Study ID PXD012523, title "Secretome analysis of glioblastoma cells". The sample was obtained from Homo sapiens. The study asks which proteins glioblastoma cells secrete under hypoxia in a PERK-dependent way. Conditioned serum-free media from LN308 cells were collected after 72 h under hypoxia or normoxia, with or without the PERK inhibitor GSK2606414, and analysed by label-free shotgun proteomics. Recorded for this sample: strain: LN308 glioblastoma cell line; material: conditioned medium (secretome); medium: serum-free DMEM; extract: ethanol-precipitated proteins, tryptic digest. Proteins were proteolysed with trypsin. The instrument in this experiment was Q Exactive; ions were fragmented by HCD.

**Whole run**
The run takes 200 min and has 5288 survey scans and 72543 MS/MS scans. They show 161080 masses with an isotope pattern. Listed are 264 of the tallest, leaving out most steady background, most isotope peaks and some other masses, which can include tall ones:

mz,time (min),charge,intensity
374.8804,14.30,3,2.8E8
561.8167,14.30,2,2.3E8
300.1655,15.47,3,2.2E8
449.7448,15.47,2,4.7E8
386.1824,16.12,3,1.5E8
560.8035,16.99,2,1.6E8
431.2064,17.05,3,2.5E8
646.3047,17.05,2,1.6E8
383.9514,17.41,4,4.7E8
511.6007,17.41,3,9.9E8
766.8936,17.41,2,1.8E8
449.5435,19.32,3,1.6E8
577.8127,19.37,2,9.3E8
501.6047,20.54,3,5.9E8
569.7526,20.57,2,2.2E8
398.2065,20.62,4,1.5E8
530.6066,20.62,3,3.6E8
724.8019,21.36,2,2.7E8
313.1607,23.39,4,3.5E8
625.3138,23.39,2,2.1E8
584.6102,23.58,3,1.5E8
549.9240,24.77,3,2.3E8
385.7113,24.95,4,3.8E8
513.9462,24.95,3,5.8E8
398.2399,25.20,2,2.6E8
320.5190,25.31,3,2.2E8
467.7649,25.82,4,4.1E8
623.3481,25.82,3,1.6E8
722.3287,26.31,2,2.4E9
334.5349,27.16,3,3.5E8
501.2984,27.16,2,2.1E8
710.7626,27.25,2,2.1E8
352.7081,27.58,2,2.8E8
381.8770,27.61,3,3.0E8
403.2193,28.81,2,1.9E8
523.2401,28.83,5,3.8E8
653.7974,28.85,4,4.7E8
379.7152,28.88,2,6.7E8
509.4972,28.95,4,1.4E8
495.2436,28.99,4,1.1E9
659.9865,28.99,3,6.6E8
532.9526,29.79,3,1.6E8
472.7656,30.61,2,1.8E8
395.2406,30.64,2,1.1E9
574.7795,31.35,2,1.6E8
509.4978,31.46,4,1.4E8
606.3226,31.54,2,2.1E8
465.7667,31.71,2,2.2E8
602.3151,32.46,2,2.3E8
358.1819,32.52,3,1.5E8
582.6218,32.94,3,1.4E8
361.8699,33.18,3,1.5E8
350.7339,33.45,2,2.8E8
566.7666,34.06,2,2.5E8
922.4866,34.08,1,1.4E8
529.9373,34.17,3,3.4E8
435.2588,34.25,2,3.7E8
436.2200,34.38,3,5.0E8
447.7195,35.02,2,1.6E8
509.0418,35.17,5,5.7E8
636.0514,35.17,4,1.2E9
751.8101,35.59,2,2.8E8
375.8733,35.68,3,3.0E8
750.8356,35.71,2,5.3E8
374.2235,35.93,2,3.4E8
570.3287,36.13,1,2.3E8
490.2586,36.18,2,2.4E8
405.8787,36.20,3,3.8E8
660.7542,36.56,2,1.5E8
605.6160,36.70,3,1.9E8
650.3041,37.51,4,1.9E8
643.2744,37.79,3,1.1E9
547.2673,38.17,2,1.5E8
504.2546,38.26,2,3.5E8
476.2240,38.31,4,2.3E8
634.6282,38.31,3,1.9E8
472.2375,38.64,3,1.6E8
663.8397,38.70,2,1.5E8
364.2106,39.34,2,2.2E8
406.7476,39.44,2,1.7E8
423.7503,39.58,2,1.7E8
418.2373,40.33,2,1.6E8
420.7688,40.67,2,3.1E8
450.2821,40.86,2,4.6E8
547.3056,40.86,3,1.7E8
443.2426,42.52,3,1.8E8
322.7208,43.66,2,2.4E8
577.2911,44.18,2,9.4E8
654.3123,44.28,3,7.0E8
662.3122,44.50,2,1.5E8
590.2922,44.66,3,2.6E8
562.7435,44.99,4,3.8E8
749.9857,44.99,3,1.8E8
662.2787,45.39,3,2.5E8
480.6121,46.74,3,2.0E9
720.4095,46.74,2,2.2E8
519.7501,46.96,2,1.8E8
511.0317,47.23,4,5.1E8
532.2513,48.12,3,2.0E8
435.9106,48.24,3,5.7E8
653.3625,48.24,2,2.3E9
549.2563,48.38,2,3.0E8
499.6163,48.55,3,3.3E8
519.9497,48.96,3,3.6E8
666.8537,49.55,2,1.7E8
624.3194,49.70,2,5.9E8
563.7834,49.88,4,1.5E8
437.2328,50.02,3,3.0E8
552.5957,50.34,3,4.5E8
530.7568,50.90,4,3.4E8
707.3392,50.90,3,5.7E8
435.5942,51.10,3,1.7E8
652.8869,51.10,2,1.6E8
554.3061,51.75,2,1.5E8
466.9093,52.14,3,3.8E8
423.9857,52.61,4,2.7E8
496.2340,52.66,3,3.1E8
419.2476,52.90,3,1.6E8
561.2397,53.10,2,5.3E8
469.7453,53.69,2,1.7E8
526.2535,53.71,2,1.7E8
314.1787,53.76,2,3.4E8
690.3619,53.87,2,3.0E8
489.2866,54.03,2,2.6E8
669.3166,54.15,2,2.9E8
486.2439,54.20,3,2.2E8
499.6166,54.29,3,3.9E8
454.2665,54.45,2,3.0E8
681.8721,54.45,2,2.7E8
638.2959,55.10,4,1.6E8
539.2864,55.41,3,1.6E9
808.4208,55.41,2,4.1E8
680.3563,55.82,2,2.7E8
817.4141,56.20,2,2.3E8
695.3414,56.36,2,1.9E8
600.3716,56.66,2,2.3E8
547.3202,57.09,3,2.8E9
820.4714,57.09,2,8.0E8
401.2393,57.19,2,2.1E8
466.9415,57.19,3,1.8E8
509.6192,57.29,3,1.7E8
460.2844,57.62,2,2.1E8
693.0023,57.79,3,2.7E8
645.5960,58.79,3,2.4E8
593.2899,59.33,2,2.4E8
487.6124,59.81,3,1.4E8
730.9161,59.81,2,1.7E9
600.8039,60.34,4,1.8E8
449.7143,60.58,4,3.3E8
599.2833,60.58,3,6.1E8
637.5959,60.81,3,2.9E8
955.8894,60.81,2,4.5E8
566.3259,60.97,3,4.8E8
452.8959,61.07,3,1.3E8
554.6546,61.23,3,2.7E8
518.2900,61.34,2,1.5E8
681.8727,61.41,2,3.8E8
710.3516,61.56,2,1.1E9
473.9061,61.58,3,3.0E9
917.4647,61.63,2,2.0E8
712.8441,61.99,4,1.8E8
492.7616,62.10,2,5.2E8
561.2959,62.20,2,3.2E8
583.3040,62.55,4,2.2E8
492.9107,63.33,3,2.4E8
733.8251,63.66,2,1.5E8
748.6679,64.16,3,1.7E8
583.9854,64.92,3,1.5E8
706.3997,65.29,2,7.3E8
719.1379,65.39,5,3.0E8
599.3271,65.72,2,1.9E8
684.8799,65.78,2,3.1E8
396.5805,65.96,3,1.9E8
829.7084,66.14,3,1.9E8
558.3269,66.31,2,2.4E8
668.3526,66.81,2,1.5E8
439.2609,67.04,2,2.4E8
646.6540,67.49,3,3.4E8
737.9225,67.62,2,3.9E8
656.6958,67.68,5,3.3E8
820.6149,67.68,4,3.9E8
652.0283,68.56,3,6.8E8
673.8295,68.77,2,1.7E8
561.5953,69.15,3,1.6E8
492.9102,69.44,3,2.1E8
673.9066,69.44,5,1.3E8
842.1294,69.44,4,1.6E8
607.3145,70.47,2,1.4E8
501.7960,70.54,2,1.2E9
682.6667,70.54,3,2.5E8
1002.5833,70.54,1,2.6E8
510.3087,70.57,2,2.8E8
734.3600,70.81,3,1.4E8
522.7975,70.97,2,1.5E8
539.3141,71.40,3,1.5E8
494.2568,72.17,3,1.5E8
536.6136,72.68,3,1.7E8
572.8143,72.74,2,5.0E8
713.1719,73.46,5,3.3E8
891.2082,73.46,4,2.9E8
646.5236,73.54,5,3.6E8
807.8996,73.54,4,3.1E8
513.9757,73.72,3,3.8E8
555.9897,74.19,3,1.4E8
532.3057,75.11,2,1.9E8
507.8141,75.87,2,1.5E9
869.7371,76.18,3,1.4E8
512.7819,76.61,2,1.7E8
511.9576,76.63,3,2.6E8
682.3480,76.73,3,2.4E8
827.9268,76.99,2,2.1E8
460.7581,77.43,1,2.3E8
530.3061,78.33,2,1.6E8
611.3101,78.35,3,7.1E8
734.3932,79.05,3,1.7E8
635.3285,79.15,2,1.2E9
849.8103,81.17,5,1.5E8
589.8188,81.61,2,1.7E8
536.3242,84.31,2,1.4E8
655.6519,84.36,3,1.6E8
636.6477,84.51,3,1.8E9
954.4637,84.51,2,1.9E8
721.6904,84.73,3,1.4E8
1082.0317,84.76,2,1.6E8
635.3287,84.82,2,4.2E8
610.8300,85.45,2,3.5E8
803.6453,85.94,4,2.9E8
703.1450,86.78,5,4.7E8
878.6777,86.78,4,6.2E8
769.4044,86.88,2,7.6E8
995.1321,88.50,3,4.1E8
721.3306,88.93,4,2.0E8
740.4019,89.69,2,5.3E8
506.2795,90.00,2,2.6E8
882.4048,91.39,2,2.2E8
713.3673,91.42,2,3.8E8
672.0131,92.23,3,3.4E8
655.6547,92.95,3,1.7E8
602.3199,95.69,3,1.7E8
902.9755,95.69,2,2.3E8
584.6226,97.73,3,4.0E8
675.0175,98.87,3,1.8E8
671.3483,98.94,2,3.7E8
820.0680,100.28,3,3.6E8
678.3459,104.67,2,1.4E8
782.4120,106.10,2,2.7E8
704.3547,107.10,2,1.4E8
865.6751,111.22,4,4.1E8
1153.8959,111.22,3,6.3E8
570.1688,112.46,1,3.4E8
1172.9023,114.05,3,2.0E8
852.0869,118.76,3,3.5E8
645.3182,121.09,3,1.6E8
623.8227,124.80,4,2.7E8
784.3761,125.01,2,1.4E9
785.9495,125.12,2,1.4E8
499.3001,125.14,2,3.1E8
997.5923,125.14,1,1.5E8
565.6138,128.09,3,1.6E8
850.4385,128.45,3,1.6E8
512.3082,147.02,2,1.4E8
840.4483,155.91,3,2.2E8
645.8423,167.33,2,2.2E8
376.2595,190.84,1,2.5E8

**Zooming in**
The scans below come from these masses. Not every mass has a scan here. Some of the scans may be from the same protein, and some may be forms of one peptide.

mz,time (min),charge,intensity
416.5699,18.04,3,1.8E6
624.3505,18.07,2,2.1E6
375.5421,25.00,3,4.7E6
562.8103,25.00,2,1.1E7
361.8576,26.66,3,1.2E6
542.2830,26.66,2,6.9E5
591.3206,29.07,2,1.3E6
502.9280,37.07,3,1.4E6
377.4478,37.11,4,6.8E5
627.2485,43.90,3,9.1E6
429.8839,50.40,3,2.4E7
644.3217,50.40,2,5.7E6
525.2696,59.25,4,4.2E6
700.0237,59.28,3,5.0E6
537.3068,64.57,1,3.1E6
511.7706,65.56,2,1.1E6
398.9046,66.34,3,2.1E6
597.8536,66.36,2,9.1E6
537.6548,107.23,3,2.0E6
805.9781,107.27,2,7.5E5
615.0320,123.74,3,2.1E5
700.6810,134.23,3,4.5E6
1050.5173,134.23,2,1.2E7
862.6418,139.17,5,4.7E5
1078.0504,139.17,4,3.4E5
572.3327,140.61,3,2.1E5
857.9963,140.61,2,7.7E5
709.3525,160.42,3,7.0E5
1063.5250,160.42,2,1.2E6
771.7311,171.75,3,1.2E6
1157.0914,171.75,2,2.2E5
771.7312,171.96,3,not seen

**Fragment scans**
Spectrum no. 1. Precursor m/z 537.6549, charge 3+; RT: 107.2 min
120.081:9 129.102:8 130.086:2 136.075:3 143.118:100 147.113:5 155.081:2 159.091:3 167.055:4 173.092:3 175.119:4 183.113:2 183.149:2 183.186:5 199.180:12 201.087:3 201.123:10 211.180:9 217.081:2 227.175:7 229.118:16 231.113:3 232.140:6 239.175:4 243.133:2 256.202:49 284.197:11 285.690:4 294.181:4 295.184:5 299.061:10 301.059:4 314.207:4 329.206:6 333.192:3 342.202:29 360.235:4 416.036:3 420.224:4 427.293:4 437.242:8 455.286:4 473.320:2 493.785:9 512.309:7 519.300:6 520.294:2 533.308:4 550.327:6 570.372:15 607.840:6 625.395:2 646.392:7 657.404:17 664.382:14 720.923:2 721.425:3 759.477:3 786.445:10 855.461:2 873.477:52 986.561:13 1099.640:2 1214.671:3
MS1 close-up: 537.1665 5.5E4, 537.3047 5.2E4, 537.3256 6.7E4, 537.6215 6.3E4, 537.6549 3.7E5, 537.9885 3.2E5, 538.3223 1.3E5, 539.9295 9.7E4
Peaks accounted for:
143.118 → a1
175.119 → y1
183.113 → int. IS-H2O
199.180 → int. IL-CO
201.123 → int. IS
217.081 → int. SE
227.175 → int. IL
229.118 → int. LD
232.140 → y2
256.202 → a2
284.197 → b2
285.690 → y5^2+
314.207 → int. LIS
329.206 → y6^2+
342.202 → int. ILD
360.235 → y3
437.242 → y8^2+
455.286 → int. ILDL
473.320 → y4
493.785 → y9^2+
512.309 → b4
550.327 → y10^2+
570.372 → y5
607.840 → y11^2+
625.395 → b5
657.404 → y6
664.382 → y12^2+
720.923 → y13^2+
721.425 → y13^2+ isotope
786.445 → y7
855.461 → y8-H2O
873.477 → y8
986.561 → y9
1099.640 → y10
1214.671 → y11
Ranking: {"[Carbamidomethyl]-IILDLISESPIKGR": "very likely, 85%"}

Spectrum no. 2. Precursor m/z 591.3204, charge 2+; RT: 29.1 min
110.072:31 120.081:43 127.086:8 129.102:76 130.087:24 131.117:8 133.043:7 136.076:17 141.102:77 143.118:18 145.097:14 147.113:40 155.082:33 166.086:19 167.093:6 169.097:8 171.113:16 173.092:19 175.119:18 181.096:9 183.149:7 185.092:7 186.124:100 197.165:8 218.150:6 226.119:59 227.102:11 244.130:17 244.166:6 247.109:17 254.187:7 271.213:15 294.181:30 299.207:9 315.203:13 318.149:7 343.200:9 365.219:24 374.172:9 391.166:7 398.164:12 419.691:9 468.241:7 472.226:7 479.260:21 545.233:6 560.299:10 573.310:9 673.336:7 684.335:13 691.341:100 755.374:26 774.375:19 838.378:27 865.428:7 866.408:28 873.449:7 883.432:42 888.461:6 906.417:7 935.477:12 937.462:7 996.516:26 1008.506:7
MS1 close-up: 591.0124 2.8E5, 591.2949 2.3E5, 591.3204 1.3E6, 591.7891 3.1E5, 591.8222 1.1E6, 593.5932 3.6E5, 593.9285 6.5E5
Peaks accounted for:
120.081 → imm(F)
129.102 → y1-H2O
130.087 → y1-NH3
147.113 → y1
186.124 → b1
271.213 → a2
294.181 → y2
299.207 → b2
365.219 → y3
391.166 → int. ASTM
684.335 → y6
755.374 → y7
865.428 → y8-H2O
866.408 → y8-NH3
883.432 → y8
888.461 → b8
996.516 → y9
Ranking: {"[Carbamidomethyl]-KIQASTMAFK": "likely, 65%", "K[Carbamidomethyl]IQASTMAFK": "long shot, 25%"}

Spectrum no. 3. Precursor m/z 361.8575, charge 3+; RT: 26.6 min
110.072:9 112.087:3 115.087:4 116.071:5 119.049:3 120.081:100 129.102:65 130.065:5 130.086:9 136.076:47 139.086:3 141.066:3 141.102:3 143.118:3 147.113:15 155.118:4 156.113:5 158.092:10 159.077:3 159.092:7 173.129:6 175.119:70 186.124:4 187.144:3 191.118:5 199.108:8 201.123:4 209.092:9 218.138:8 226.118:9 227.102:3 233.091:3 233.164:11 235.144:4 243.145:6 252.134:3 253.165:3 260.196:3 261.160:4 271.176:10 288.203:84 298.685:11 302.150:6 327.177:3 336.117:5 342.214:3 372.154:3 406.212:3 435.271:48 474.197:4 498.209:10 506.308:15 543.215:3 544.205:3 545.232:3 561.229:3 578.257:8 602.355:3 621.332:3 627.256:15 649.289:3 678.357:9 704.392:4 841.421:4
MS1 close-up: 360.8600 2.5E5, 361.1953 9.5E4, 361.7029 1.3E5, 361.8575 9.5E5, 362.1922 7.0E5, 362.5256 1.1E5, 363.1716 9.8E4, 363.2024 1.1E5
Peaks accounted for:
112.087 → imm(R-NH3)
120.081 → imm(F)
136.076 → imm(Y)
158.092 → y1-NH3
175.119 → y1
218.138 → y3^2+
226.118 → b2-NH3
233.164 → int. FI-CO
243.145 → b2
261.160 → int. FI
271.176 → y2-NH3
288.203 → y2
336.117 → int. YGD
406.212 → b3
435.271 → y3
506.308 → y4
561.229 → b5-NH3
578.257 → b5
621.332 → y5
649.289 → b6
678.357 → y6
841.421 → y7
Ranking: {"NKYGDAFIR": "near certain, 98%"}

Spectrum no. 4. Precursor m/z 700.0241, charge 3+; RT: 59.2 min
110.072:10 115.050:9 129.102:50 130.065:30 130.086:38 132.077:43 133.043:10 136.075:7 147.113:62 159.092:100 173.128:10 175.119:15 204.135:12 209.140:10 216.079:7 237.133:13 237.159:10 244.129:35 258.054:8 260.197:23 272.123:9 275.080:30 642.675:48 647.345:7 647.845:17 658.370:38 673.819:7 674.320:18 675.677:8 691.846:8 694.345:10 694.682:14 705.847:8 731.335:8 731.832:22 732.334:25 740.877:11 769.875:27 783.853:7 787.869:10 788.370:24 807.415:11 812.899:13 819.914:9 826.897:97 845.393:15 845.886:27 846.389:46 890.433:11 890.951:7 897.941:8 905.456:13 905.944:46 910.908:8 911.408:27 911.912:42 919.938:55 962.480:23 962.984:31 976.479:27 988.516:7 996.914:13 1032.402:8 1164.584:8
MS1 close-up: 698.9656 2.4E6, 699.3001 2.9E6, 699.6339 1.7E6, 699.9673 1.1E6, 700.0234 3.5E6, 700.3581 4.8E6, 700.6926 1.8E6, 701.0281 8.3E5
Peaks accounted for: none
Ranking: no reliable match

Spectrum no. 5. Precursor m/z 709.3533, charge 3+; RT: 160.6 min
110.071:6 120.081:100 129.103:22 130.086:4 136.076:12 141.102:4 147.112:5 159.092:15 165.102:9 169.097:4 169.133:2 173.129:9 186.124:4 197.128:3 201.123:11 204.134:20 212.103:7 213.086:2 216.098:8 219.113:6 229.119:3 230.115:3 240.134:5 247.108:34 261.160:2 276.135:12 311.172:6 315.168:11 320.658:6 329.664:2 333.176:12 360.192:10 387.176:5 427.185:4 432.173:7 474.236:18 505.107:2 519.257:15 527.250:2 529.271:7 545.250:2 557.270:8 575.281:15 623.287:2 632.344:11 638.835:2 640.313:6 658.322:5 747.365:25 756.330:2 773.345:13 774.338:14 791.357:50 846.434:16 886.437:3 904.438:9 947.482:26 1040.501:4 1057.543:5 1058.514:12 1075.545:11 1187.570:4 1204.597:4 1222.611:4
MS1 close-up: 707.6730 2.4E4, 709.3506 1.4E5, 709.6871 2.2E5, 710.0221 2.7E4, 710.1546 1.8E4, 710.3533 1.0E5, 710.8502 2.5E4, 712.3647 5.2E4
Peaks accounted for:
120.081 → imm(F)
129.103 → y1-H2O
130.086 → y1-NH3
136.076 → imm(Y)
147.112 → y1
159.092 → imm(W)
173.129 → int. TV-CO
186.124 → y2-H2O
201.123 → int. TV
204.134 → y2
212.103 → int. QT-H2O
216.098 → int. NT
219.113 → a2
229.119 → int. DI
230.115 → int. QT
247.108 → b2
261.160 → int. IF
276.135 → int. FQ
315.168 → y3-H2O
333.176 → y3
360.192 → b3
432.173 → int. NTTD
474.236 → b4
519.257 → y4
529.271 → y9-H2O^2+
557.270 → b5-H2O
575.281 → b5
632.344 → y5
658.322 → b6-H2O
747.365 → y6
773.345 → b7-H2O
774.338 → b7-NH3
791.357 → b7
846.434 → y7
886.437 → b8-H2O
904.438 → b8
947.482 → y8
1057.543 → y9-H2O
1058.514 → y9-NH3
1075.545 → y9
1204.597 → y10-H2O
1222.611 → y10
Ranking: {"[Delta:H(2)C(2)]-YGINTTDIFQTVDLWEGK": "very likely, 85%"}

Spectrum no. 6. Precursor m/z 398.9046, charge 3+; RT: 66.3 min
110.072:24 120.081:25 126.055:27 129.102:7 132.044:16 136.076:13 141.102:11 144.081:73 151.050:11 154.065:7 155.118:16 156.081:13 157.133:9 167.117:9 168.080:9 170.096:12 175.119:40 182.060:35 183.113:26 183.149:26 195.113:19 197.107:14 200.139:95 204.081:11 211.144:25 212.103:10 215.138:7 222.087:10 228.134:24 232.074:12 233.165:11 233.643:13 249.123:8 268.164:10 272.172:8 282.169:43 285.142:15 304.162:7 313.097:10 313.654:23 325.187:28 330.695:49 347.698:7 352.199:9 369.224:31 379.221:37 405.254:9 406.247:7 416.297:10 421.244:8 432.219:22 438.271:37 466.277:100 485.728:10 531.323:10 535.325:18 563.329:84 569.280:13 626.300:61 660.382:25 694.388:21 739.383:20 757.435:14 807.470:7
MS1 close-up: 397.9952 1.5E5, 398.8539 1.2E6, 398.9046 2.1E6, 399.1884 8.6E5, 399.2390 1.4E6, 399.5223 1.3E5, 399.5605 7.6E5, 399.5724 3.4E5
Peaks accounted for:
167.117 → int. PP-CO
175.119 → y1
183.149 → int. LP-CO
195.113 → int. PP
200.139 → a2
211.144 → int. LP
228.134 → b2
233.643 → y4^2+
272.172 → y2
282.169 → y5^2+
325.187 → b3
330.695 → y6^2+
352.199 → y3-NH3
369.224 → y3
379.221 → y7^2+
421.244 → b4-NH3
438.271 → b4
466.277 → y4
535.325 → b5
563.329 → y5
660.382 → y6
757.435 → y7
Ranking: {"NLPLPPPPPPR": "near certain, 99%"}

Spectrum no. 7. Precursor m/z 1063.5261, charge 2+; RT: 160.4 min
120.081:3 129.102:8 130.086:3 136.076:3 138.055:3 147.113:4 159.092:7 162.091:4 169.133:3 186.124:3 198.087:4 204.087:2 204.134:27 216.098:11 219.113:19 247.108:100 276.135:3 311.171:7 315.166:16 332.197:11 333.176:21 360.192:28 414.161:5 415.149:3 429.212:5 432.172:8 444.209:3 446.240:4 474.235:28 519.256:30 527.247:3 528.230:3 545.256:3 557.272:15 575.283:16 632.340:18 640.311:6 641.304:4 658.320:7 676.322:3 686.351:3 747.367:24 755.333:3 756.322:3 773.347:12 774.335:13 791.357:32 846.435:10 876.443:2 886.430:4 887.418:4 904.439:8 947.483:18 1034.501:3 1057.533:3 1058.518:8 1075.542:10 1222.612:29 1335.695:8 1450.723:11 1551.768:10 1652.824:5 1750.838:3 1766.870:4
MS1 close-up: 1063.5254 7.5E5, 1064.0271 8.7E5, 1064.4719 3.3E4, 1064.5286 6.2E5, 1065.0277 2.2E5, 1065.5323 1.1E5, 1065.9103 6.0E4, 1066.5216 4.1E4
The same neutral mass as scan 5, at another charge and at about the same time. Recurring here: scan 5's y3, y4, y5, y6, y7, y8, y9 and y10.
Peaks accounted for:
120.081 → imm(F)
129.102 → y1-H2O
130.086 → y1-NH3
136.076 → imm(Y)
147.113 → y1
159.092 → imm(W)
162.091 → a1
186.124 → y2-H2O
198.087 → int. NT-H2O
204.134 → y2
216.098 → int. NT
219.113 → a2
247.108 → b2
276.135 → int. FQ
315.166 → y3-H2O
332.197 → a3
333.176 → y3
360.192 → b3
429.212 → int. LWE
432.172 → int. NTTD
444.209 → int. QTVD
446.240 → a4
474.235 → b4
519.256 → y4
557.272 → b5-H2O
575.283 → b5
632.340 → y5
658.320 → b6-H2O
747.367 → y6
773.347 → b7-H2O
774.335 → b7-NH3
791.357 → b7
846.435 → y7
876.443 → a8
886.430 → b8-H2O
887.418 → b8-NH3
904.439 → b8
947.483 → y8
1057.533 → y9-H2O
1058.518 → y9-NH3
1075.542 → y9
1222.612 → y10
1335.695 → y11
1450.723 → y12
1551.768 → y13
1652.824 → y14
1766.870 → y15
Ranking: {"[Delta:H(2)C(2)]-YGINTTDIFQTVDLWEGK": "likely, 80%"}

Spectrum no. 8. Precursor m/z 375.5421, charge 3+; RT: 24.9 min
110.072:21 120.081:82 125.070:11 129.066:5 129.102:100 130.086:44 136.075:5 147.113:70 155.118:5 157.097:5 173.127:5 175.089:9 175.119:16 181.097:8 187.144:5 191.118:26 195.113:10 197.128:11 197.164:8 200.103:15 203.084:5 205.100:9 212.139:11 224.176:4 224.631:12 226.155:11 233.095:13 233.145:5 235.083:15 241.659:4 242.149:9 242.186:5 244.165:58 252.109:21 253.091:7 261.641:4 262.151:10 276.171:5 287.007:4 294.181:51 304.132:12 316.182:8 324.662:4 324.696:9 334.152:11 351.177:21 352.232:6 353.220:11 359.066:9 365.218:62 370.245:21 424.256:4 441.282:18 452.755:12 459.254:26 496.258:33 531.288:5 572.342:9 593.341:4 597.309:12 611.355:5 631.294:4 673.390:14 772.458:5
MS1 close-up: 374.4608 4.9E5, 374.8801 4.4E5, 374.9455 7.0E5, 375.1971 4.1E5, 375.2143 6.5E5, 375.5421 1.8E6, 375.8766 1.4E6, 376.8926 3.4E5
Peaks accounted for:
120.081 → imm(F)
129.102 → y1-H2O
130.086 → y1-NH3
147.113 → y1
175.089 → int. MA-CO
200.103 → int. QA
203.084 → int. MA
205.100 → int. TM-CO
212.139 → b4-H2O^2+
224.176 → b2-H2O
233.095 → int. TM
242.149 → int. IQ
242.186 → b2
276.171 → y2-H2O
294.181 → y2
304.132 → int. TMA
352.232 → b3-H2O
353.220 → b3-NH3
365.218 → y3
370.245 → b3
424.256 → b4-NH3
441.282 → b4
496.258 → y4
597.309 → y5
611.355 → b6-H2O
Ranking: {"KIQASTMAFK": "near certain, 99%"}
Looks chimeric with: VNHVTLSQPK (3+, m/z 374.88): y2 244.165, b3 351.177, y4 459.254, y5 572.342, y6 673.390, y7 772.458

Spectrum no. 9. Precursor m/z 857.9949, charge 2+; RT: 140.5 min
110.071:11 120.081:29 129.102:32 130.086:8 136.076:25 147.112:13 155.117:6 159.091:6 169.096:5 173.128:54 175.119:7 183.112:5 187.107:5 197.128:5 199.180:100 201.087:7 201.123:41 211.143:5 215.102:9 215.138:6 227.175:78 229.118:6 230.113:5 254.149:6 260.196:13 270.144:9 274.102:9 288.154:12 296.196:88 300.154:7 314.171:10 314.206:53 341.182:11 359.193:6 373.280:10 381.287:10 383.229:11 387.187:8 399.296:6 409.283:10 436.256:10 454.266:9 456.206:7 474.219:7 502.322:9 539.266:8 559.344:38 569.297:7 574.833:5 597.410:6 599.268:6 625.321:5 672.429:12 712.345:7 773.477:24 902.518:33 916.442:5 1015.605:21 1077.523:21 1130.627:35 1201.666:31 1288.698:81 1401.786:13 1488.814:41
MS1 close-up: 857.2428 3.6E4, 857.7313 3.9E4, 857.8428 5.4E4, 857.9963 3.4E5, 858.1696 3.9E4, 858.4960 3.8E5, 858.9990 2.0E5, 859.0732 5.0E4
Peaks accounted for:
129.102 → y1-H2O
130.086 → y1-NH3
147.112 → y1
173.128 → int. LS-CO
183.112 → int. LS-H2O
197.128 → int. TI-H2O
199.180 → a2
201.123 → int. LS
215.138 → int. TI
227.175 → b2
229.118 → int. DI
260.196 → y2
270.144 → int. SIS-H2O
274.102 → int. SAD
288.154 → int. SIS
296.196 → b3-H2O
300.154 → int. ADI
314.206 → b3
359.193 → int. SISA
373.280 → y3
387.187 → int. ISAD
409.283 → b4-H2O
502.322 → y4
559.344 → y5
672.429 → y6
773.477 → y7
902.518 → y8
1015.605 → y9
1130.627 → y10
1201.666 → y11
1288.698 → y12
1401.786 → y13
1488.814 → y14
Ranking: {"ILSISADIETIGEILK": "near certain, 99%"}

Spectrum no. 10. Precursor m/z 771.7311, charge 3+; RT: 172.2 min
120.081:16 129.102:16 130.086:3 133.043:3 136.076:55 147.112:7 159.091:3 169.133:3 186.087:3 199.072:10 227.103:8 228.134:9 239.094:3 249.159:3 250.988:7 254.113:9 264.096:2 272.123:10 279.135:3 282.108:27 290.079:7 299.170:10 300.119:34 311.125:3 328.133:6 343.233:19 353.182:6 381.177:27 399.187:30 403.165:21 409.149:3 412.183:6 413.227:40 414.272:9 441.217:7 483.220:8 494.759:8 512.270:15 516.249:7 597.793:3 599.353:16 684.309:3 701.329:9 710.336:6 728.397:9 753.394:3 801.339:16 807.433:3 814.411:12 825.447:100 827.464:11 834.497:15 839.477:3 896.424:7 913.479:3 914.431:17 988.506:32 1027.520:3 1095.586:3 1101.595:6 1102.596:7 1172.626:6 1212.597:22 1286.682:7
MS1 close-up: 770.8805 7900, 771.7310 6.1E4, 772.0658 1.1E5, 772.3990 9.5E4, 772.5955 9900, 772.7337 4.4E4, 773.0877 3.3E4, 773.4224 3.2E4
Peaks accounted for:
129.102 → y1-H2O
130.086 → y1-NH3
133.043 → imm(C(cam))
136.076 → imm(Y)
147.112 → y1
186.087 → int. NA
199.072 → b2
227.103 → int. PE
228.134 → int. IN
272.123 → a3
282.108 → b3-H2O
290.079 → int. C[Carbamidomethyl]E
299.170 → int. INA
300.119 → b3
343.233 → y3
381.177 → b4-H2O
399.187 → b4
403.165 → int. LC[Carbamidomethyl]E
412.183 → int. PEGQ
413.227 → y8^2+
414.272 → y4
483.220 → int. PEGQA
494.759 → y9^2+
512.270 → b5
516.249 → int. LC[Carbamidomethyl]EL
599.353 → y6
728.397 → y7
801.339 → b7
807.433 → y8-H2O
825.447 → y8
896.424 → b8-H2O
914.431 → b8
988.506 → y9
1027.520 → b9
1101.595 → y10
1102.596 → y10 isotope
1172.626 → y11
1212.597 → b11
1286.682 → y12
Ranking: {"[Delta:H(2)C(2)]-DGTVLC[Carbamidomethyl]ELINALYPEGQAPVK": "very likely, 85%"}

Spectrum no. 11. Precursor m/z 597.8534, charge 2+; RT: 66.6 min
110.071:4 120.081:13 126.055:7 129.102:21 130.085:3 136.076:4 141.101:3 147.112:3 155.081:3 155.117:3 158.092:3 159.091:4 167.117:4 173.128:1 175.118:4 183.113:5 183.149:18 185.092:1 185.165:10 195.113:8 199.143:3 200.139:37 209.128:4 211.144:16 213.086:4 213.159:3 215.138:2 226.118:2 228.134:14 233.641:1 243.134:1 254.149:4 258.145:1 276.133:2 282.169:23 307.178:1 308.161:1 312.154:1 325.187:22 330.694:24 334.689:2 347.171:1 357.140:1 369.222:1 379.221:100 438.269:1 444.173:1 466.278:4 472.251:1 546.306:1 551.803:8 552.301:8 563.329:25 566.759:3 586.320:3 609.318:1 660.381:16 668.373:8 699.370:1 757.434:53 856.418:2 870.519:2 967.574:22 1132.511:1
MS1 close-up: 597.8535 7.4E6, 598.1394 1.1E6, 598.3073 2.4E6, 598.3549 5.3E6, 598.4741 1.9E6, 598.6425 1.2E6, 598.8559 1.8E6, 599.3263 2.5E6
The same neutral mass as scan 6, at another charge and at about the same time. Shared peaks include scan 6's y3, y4, y5, y5^2+, y6, y6^2+, y7 and y7^2+.
Peaks accounted for:
158.092 → y1-NH3
167.117 → int. PP-CO
175.118 → y1
183.149 → int. LP-CO
195.113 → int. PP
200.139 → a2
211.144 → int. LP
228.134 → b2
282.169 → y5^2+
307.178 → b3-H2O
308.161 → b3-NH3
325.187 → b3
330.694 → y6^2+
369.222 → y3
379.221 → y7^2+
438.269 → b4
466.278 → y4
546.306 → y5-NH3
563.329 → y5
660.381 → y6
757.434 → y7
870.519 → y8
967.574 → y9
Ranking: {"NLPLPPPPPPR": "near certain, 99%"}

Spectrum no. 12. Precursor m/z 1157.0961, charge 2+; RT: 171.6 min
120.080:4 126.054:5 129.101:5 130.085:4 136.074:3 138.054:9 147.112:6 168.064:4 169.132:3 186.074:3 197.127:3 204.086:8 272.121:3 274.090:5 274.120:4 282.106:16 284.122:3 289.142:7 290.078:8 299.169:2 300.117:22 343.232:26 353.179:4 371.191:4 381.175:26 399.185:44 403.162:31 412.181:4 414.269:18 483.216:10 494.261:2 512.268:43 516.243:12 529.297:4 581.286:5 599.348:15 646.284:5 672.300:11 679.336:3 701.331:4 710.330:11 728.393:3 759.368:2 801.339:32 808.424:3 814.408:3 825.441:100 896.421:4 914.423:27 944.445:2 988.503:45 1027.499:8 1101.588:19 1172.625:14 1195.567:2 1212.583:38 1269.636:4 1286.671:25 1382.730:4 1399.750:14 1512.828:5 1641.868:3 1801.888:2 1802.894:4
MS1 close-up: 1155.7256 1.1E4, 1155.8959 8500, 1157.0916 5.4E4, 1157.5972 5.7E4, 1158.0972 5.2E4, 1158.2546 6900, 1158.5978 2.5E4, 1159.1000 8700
Same neutral mass as scan 10, in a different charge state. Recurring here: scan 10's y4, y6, y7, y8, y9, y10, y11 and y12.
Peaks accounted for:
129.101 → y1-H2O
130.085 → y1-NH3
136.074 → imm(Y)
147.112 → y1
169.132 → int. PV-CO
197.127 → int. PV
272.121 → a3
274.120 → int. LC[Carbamidomethyl]
282.106 → b3-H2O
284.122 → int. PEG
290.078 → int. C[Carbamidomethyl]E
299.169 → int. INA
300.117 → b3
343.232 → y3
371.191 → a4
381.175 → b4-H2O
399.185 → b4
403.162 → int. LC[Carbamidomethyl]E
412.181 → int. PEGQ
414.269 → y4
483.216 → int. PEGQA
494.261 → b5-H2O
512.268 → b5
516.243 → int. LC[Carbamidomethyl]EL
599.348 → y6
672.300 → b6
728.393 → y7
801.339 → b7
825.441 → y8
896.421 → b8-H2O
914.423 → b8
988.503 → y9
1027.499 → b9
1101.588 → y10
1172.625 → y11
1195.567 → b11-NH3
1212.583 → b11
1269.636 → y12-NH3
1286.671 → y12
1382.730 → y13-NH3
1399.750 → y13
1512.828 → y14
1641.868 → y15
1801.888 → y16
Ranking: {"[Delta:H(2)C(2)]-DGTVLC[Carbamidomethyl]ELINALYPEGQAPVK": "very likely, 85%"}

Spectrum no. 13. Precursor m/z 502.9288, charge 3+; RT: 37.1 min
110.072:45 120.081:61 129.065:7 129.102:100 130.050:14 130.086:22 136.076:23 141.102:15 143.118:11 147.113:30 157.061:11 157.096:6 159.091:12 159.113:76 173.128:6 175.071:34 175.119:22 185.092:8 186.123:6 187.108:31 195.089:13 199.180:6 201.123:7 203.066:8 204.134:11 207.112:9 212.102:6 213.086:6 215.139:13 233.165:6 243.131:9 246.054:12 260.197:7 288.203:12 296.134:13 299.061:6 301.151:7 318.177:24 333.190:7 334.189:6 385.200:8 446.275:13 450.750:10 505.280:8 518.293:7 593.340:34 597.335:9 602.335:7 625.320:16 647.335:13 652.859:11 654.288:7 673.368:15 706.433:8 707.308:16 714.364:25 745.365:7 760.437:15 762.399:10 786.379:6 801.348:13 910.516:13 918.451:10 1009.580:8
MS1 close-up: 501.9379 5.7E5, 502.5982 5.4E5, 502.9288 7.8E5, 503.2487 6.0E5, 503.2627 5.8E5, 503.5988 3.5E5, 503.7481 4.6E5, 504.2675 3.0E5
Peaks accounted for:
110.072 → imm(H)
120.081 → imm(F)
129.102 → y1-H2O
130.086 → y1-NH3
147.113 → y1
175.071 → a2
186.123 → y2-H2O
187.108 → y2-NH3
203.066 → b2
204.134 → y2
296.134 → int. TGH
301.151 → y3-NH3
318.177 → y3
446.275 → y4
593.340 → y5
602.335 → y11^2+
652.859 → y12^2+
654.288 → b7
801.348 → b8
910.516 → y8
1009.580 → y9
Ranking: {"DSTGHVGFIFKNGK": "near certain, 99%"}

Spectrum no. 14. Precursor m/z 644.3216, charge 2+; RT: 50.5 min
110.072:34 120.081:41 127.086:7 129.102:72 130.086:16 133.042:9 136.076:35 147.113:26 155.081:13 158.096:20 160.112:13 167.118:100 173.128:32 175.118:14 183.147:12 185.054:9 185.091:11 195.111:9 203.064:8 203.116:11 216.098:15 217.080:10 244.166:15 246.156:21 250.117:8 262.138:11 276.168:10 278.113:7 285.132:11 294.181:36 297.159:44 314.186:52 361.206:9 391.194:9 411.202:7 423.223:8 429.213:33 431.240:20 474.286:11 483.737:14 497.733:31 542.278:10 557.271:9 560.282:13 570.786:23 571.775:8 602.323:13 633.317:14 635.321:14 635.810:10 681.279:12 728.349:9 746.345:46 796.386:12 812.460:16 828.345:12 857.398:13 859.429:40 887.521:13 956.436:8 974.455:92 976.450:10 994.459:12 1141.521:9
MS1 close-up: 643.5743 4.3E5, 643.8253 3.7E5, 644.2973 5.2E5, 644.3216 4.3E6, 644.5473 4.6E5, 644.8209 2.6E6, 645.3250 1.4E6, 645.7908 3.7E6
Peaks accounted for:
120.081 → imm(F)
129.102 → y1-H2O
130.086 → y1-NH3
136.076 → imm(Y)
147.113 → y1
276.168 → y2-H2O
294.181 → y2
423.223 → y3
497.733 → b8^2+
635.810 → prec-NH3^2+
796.386 → y6
976.450 → b8-H2O
994.459 → b8
1141.521 → b9
Ranking: {"KEAYLEMEFK": "very likely, 90%"}

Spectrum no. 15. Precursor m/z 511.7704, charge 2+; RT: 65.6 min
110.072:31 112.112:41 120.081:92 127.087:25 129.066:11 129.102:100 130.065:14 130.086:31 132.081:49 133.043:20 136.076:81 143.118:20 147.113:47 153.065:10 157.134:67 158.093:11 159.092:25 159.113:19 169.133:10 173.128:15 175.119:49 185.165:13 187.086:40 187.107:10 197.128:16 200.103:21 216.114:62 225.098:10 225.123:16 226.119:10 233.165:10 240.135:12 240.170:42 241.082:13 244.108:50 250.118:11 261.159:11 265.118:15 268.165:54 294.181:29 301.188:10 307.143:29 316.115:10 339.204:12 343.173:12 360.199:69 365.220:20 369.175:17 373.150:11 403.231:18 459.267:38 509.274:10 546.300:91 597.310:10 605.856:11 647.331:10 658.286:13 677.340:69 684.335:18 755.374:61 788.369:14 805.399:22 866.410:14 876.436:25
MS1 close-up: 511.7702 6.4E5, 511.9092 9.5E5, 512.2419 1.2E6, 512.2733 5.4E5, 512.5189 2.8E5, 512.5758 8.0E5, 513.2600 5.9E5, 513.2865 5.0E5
Relative to scan 8, this peptide measures about 102.08 Da lighter. Shared peaks include scan 8's y1, y2, y3 and y5. Moved by the same mass: that scan's b3 to 268.165 (b2 here), b4 to 339.204 (b3 here).
Peaks accounted for:
112.112 → a1
120.081 → imm(F)
129.102 → y1-H2O
130.086 → y1-NH3
147.113 → y1
240.170 → a2
268.165 → b2
294.181 → y2
339.204 → b3
365.220 → y3
509.274 → b5-H2O
597.310 → y5
684.335 → y6
755.374 → y7
866.410 → y8-NH3
876.436 → b8
Ranking: {"[Delta:H(2)C(2)]-IQASTMAFK": "very likely, 90%"}

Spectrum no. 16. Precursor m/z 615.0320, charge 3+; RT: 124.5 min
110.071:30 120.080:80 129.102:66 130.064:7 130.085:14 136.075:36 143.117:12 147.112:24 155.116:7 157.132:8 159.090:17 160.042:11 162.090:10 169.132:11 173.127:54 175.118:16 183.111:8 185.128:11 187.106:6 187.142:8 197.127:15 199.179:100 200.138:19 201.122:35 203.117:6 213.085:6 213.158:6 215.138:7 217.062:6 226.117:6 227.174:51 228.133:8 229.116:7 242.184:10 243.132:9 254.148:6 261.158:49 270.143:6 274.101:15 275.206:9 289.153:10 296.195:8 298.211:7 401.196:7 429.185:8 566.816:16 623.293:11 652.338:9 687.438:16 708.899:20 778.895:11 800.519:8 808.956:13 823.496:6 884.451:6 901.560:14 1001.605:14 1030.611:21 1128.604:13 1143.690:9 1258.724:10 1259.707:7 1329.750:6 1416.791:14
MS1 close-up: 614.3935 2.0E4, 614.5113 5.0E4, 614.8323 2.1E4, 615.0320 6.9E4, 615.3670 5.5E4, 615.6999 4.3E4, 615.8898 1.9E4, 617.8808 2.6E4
Relative to scan 9, the neutral mass is about 128.10 Da heavier. Shared peaks include scan 9's b2 and y1. Moved by the same mass: scan 9's y5 to 687.438 (y6 here), y6 to 800.519 (y7 here), y7 to 901.560 (y8 here), y8 to 1030.611 (y9 here), y9 to 1143.690 (y10 here).
Peaks accounted for:
129.102 → y1-H2O
130.085 → y1-NH3
147.112 → y1
199.179 → a2
227.174 → b2
274.101 → int. SAD
275.206 → y2
296.195 → b3-H2O
687.438 → y6
708.899 → y13^2+
800.519 → y7
808.956 → y15^2+
901.560 → y8
1030.611 → y9
1143.690 → y10
1258.724 → y11
1329.750 → y12
1416.791 → y13
Ranking: {"ILSISADIETIGEILKK": "near certain, 99%"}

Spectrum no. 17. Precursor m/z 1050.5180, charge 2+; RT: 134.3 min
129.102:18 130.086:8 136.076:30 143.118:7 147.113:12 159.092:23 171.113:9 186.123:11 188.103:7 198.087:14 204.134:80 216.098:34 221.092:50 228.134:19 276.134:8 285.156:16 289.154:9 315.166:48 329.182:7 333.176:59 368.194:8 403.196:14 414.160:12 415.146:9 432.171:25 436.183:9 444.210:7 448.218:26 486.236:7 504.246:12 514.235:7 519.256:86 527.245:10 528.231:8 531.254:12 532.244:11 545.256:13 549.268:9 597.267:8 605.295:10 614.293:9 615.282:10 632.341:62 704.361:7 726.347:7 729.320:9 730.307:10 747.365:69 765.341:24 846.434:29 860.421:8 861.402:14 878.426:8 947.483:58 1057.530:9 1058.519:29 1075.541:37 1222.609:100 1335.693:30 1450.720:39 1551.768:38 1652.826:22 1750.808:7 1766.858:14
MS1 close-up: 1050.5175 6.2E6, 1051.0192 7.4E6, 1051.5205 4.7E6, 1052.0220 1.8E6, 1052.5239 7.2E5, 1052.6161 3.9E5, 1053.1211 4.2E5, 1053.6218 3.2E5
Relative to scan 5, this peptide measures about 26.02 Da lighter. Recurring here: that scan's y3, y4, y5, y6, y7, y8, y9 and y10. Shifted by that mass: scan 5's b2 to 221.092, b4 to 448.218, b5 to 549.268, b7 to 765.341, b8 to 878.426.
Peaks accounted for:
129.102 → y1-H2O
130.086 → y1-NH3
136.076 → imm(Y)
143.118 → int. GI-CO
147.113 → y1
159.092 → imm(W)
171.113 → int. GI
186.123 → y2-H2O
188.103 → int. NT-CO
198.087 → int. NT-H2O
204.134 → y2
216.098 → int. NT
221.092 → b2
228.134 → int. IN
276.134 → int. FQ
285.156 → int. GIN
315.166 → y3-H2O
329.182 → int. INT
333.176 → y3
432.171 → int. NTTD
444.210 → int. QTVD
448.218 → b4
486.236 → int. LWEG
504.246 → int. DIFQ
519.256 → y4
531.254 → b5-H2O
532.244 → b5-NH3
549.268 → b5
632.341 → y5
747.365 → y6
765.341 → b7
846.434 → y7
860.421 → b8-H2O
861.402 → b8-NH3
878.426 → b8
947.483 → y8
1057.530 → y9-H2O
1058.519 → y9-NH3
1075.541 → y9
1222.609 → y10
1335.693 → y11
1450.720 → y12
1551.768 → y13
1652.826 → y14
1766.858 → y15
Ranking: {"YGINTTDIFQTVDLWEGK": "near certain, 99%"}

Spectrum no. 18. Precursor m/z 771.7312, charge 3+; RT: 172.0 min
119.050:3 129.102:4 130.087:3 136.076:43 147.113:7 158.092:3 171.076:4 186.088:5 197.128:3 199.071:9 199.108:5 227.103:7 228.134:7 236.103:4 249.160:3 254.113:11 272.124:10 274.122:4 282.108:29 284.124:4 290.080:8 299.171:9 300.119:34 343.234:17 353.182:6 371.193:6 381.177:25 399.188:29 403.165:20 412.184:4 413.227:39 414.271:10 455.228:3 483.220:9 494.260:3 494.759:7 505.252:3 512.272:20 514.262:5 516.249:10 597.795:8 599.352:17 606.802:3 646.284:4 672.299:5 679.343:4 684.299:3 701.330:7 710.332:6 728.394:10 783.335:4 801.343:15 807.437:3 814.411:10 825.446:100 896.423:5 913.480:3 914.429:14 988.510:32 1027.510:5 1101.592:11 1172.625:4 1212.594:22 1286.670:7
Same precursor as scan 10 and at about the same time. The peaks in common include that scan's y7, y8, y8^2+, y9, y9^2+, y10, y11 and y12.
Peaks accounted for:
129.102 → y1-H2O
130.087 → y1-NH3
136.076 → imm(Y)
147.113 → y1
158.092 → int. NA-CO
171.076 → a2
186.088 → int. NA
197.128 → int. PV
199.071 → b2
199.108 → int. PE-CO
227.103 → int. PE
228.134 → int. IN
272.124 → a3
274.122 → int. LC[Carbamidomethyl]
282.108 → b3-H2O
284.124 → int. PEG
290.080 → int. C[Carbamidomethyl]E
299.171 → int. INA
300.119 → b3
343.234 → y3
371.193 → a4
381.177 → b4-H2O
399.188 → b4
403.165 → int. LC[Carbamidomethyl]E
412.184 → int. PEGQ
413.227 → y8^2+
414.271 → y4
483.220 → int. PEGQA
494.260 → b5-H2O
494.759 → y9^2+
512.272 → b5
516.249 → int. LC[Carbamidomethyl]EL
599.352 → y6
672.299 → b6
728.394 → y7
783.335 → b7-H2O
801.343 → b7
807.437 → y8-H2O
825.446 → y8
896.423 → b8-H2O
914.429 → b8
988.510 → y9
1027.510 → b9
1101.592 → y10
1172.625 → y11
1212.594 → b11
1286.670 → y12
Ranking: {"[Delta:H(2)C(2)]-DGTVLC[Carbamidomethyl]ELINALYPEGQAPVK": "likely, 80%"}

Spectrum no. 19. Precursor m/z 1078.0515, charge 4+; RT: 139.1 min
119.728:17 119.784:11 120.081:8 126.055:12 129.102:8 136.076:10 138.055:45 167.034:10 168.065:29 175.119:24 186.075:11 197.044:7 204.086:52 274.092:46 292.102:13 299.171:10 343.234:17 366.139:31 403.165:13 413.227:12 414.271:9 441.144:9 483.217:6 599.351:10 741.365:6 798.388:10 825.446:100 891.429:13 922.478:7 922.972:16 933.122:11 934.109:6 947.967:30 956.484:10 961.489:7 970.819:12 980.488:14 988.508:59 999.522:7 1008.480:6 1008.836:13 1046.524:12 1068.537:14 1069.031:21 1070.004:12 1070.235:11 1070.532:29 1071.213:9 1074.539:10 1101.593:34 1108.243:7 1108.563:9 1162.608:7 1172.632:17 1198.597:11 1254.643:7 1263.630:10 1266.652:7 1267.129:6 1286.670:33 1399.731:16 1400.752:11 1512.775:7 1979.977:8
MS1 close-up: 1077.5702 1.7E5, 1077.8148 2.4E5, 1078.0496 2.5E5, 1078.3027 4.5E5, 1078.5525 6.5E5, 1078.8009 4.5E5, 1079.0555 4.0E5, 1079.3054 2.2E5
Relative to scan 12, this peptide measures about 1996.00 Da heavier. The peaks in common include scan 12's y3, y4, y6, y8, y9, y10, y11 and y12.
Peaks accounted for:
120.081 → imm(F)
129.102 → y1-H2O
136.076 → imm(Y)
299.171 → int. INA
343.234 → y3
403.165 → int. LC[Carbamidomethyl]E
413.227 → y8^2+
414.271 → y4
483.217 → int. PEGQA
599.351 → y6
741.365 → b13^2+
798.388 → b14^2+
825.446 → y8
891.429 → b15^2+
933.122 → b24^3+
947.967 → b16^2+
970.819 → b25^3+
988.508 → y9
1046.524 → b27^3+
1074.539 → b10-H2O
1101.593 → y10
1172.632 → y11
1254.643 → b22^2+
1286.670 → y12
Ranking: {"DVGRPQPGRENFQNWLKDGTVLC[Carbamidomethyl]ELINALYPEGQAPVK": "very likely, 90%"}

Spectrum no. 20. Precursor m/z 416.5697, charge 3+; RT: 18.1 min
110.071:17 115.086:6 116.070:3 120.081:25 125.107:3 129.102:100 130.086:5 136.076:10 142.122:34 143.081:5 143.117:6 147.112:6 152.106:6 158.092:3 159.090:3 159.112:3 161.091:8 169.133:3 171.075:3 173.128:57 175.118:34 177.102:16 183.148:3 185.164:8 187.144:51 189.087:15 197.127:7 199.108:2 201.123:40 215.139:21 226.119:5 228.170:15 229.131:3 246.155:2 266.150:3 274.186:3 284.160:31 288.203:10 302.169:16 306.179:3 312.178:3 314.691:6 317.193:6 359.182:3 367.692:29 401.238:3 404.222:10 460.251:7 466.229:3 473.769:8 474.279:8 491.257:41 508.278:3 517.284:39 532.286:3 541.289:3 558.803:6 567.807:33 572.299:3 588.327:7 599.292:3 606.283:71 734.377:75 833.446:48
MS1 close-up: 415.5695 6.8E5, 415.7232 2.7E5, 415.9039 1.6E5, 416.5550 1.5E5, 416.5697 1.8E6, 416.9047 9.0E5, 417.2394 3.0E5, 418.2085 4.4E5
Peaks accounted for:
115.086 → int. AA-CO
143.081 → int. AA
158.092 → y1-NH3
161.091 → int. TS-CO
171.075 → int. TS-H2O
173.128 → int. SI-CO
175.118 → y1
187.144 → a2
189.087 → int. TS
197.127 → b2-H2O
201.123 → int. SI
215.139 → b2
228.170 → int. VK
229.131 → y2-NH3
246.155 → y2
284.160 → b3-H2O
302.169 → b3
317.193 → y3
359.182 → y7-NH3^2+
367.692 → y7^2+
401.238 → int. TSIV
404.222 → y4
473.769 → y9^2+
491.257 → y5
508.278 → y10-H2O^2+
517.284 → y10^2+
558.803 → y11-H2O^2+
567.807 → y11^2+
606.283 → y6
734.377 → y7
833.446 → y8
Ranking: {"ITSIVKDSSAAR": "near certain, 99%"}

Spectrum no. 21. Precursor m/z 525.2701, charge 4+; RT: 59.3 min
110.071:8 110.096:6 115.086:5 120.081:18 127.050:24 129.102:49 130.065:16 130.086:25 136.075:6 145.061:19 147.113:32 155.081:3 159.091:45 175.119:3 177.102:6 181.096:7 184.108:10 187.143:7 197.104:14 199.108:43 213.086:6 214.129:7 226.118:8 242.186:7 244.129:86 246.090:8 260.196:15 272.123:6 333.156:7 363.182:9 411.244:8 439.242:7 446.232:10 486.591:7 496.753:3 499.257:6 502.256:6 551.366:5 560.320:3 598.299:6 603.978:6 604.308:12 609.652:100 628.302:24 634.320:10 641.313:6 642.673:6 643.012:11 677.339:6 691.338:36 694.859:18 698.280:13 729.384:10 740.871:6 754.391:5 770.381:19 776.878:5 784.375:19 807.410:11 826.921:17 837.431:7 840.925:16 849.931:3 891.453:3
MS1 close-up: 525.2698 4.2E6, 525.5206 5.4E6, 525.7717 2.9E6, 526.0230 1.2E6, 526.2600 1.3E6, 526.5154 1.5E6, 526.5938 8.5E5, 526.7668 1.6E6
Peaks accounted for:
120.081 → imm(F)
129.102 → y1-H2O
130.086 → y1-NH3
145.061 → a1
147.113 → y1
155.081 → int. PG
159.091 → imm(W)
214.129 → int. GR
226.118 → int. PQ
242.186 → y2-H2O
244.129 → a2
260.196 → y2
272.123 → b2
439.242 → int. GRPQ
502.256 → b9-NH3^2+
560.320 → y4
609.652 → y15^3+
642.673 → y16^3+
643.012 → y16^3+ isotope
694.859 → y11^2+
807.410 → b7
Ranking: {"[Carbamidomethyl]-DVGRPQPGRENFQNWLK": "long shot, 35%"}

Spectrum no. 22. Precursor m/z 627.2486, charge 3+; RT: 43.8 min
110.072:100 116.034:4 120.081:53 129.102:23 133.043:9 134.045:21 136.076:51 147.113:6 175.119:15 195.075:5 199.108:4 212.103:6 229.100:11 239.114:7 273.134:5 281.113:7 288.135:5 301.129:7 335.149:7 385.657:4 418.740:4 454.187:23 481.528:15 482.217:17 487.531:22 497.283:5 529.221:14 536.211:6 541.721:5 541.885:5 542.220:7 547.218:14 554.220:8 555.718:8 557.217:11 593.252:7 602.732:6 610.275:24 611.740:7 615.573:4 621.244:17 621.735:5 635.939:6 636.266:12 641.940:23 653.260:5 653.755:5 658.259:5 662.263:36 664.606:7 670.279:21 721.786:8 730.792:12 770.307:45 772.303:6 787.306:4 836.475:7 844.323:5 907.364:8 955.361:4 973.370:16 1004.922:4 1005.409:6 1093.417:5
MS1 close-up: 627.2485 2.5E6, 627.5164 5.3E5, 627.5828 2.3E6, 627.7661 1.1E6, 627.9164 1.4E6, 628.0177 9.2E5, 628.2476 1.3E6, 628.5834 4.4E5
Peaks accounted for: none
Ranking: not identified

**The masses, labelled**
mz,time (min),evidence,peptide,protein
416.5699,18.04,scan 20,ITSIVKDSSAAR,SDCBP
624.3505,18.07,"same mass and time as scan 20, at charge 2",ITSIVKDSSAAR,SDCBP
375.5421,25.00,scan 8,KIQASTMAFK,TAGLN2
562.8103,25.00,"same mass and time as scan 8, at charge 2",KIQASTMAFK,TAGLN2
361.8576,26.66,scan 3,NKYGDAFIR,LSM6
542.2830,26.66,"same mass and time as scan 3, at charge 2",NKYGDAFIR,LSM6
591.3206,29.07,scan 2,[Carbamidomethyl]-KIQASTMAFK (site uncertain),TAGLN2
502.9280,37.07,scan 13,DSTGHVGFIFKNGK,SDCBP
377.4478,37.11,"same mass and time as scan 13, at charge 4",DSTGHVGFIFKNGK,SDCBP
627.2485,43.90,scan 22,unknown,-
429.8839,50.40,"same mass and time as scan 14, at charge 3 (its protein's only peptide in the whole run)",KEAYLEMEFK,ZNF638 (rests on one peptide)
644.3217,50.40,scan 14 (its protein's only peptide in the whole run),KEAYLEMEFK,ZNF638 (rests on one peptide)
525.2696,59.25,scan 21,[Carbamidomethyl]-DVGRPQPGRENFQNWLK (only a guess),"TAGLN2, if the peptide is right"
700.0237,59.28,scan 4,unknown,-
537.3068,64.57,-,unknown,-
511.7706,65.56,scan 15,[Delta:H(2)C(2)]-IQASTMAFK,TAGLN2
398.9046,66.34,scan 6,NLPLPPPPPPR,HNRNPK
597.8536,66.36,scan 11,NLPLPPPPPPR,HNRNPK
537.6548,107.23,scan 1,[Carbamidomethyl]-IILDLISESPIKGR,HNRNPK
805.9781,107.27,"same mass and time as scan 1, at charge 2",[Carbamidomethyl]-IILDLISESPIKGR,HNRNPK
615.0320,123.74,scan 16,ILSISADIETIGEILKK,HNRNPK
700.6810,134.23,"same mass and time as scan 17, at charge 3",YGINTTDIFQTVDLWEGK,TAGLN2
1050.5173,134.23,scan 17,YGINTTDIFQTVDLWEGK,TAGLN2
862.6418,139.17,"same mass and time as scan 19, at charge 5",DVGRPQPGRENFQNWLKDGTVLC[Carbamidomethyl]ELINALYPEGQAPVK,TAGLN2
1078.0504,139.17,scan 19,DVGRPQPGRENFQNWLKDGTVLC[Carbamidomethyl]ELINALYPEGQAPVK,TAGLN2
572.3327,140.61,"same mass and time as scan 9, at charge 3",ILSISADIETIGEILK,HNRNPK
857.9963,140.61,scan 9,ILSISADIETIGEILK,HNRNPK
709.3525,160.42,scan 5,[Delta:H(2)C(2)]-YGINTTDIFQTVDLWEGK,TAGLN2
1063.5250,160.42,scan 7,[Delta:H(2)C(2)]-YGINTTDIFQTVDLWEGK (uncertain),"TAGLN2, if the peptide is right"
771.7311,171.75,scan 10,[Delta:H(2)C(2)]-DGTVLC[Carbamidomethyl]ELINALYPEGQAPVK,TAGLN2
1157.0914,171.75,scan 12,[Delta:H(2)C(2)]-DGTVLC[Carbamidomethyl]ELINALYPEGQAPVK,TAGLN2
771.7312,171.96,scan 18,[Delta:H(2)C(2)]-DGTVLC[Carbamidomethyl]ELINALYPEGQAPVK (uncertain),"TAGLN2, if the peptide is right"

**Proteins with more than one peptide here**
- Scans 1, 6, 9, 11 and 16: 4 peptides of Heterogeneous nuclear ribonucleoprotein K (HNRNPK, P61978). These scans cover residues 87-103, 208-221 and 306-316 of its 463 residues.
- Scans 2, 5, 8, 10, 12, 15, 17 and 19: 5 peptides of Transgelin-2 (TAGLN2, P37802). These scans cover residues 41-88 and 103-120 of its 199 residues. Scans 7, 18 and 21 may belong here too.
- Scans 13 and 20: 2 peptides of Syntenin-1 (SDCBP, O00560). These scans cover residues 204-229 of its 298 residues.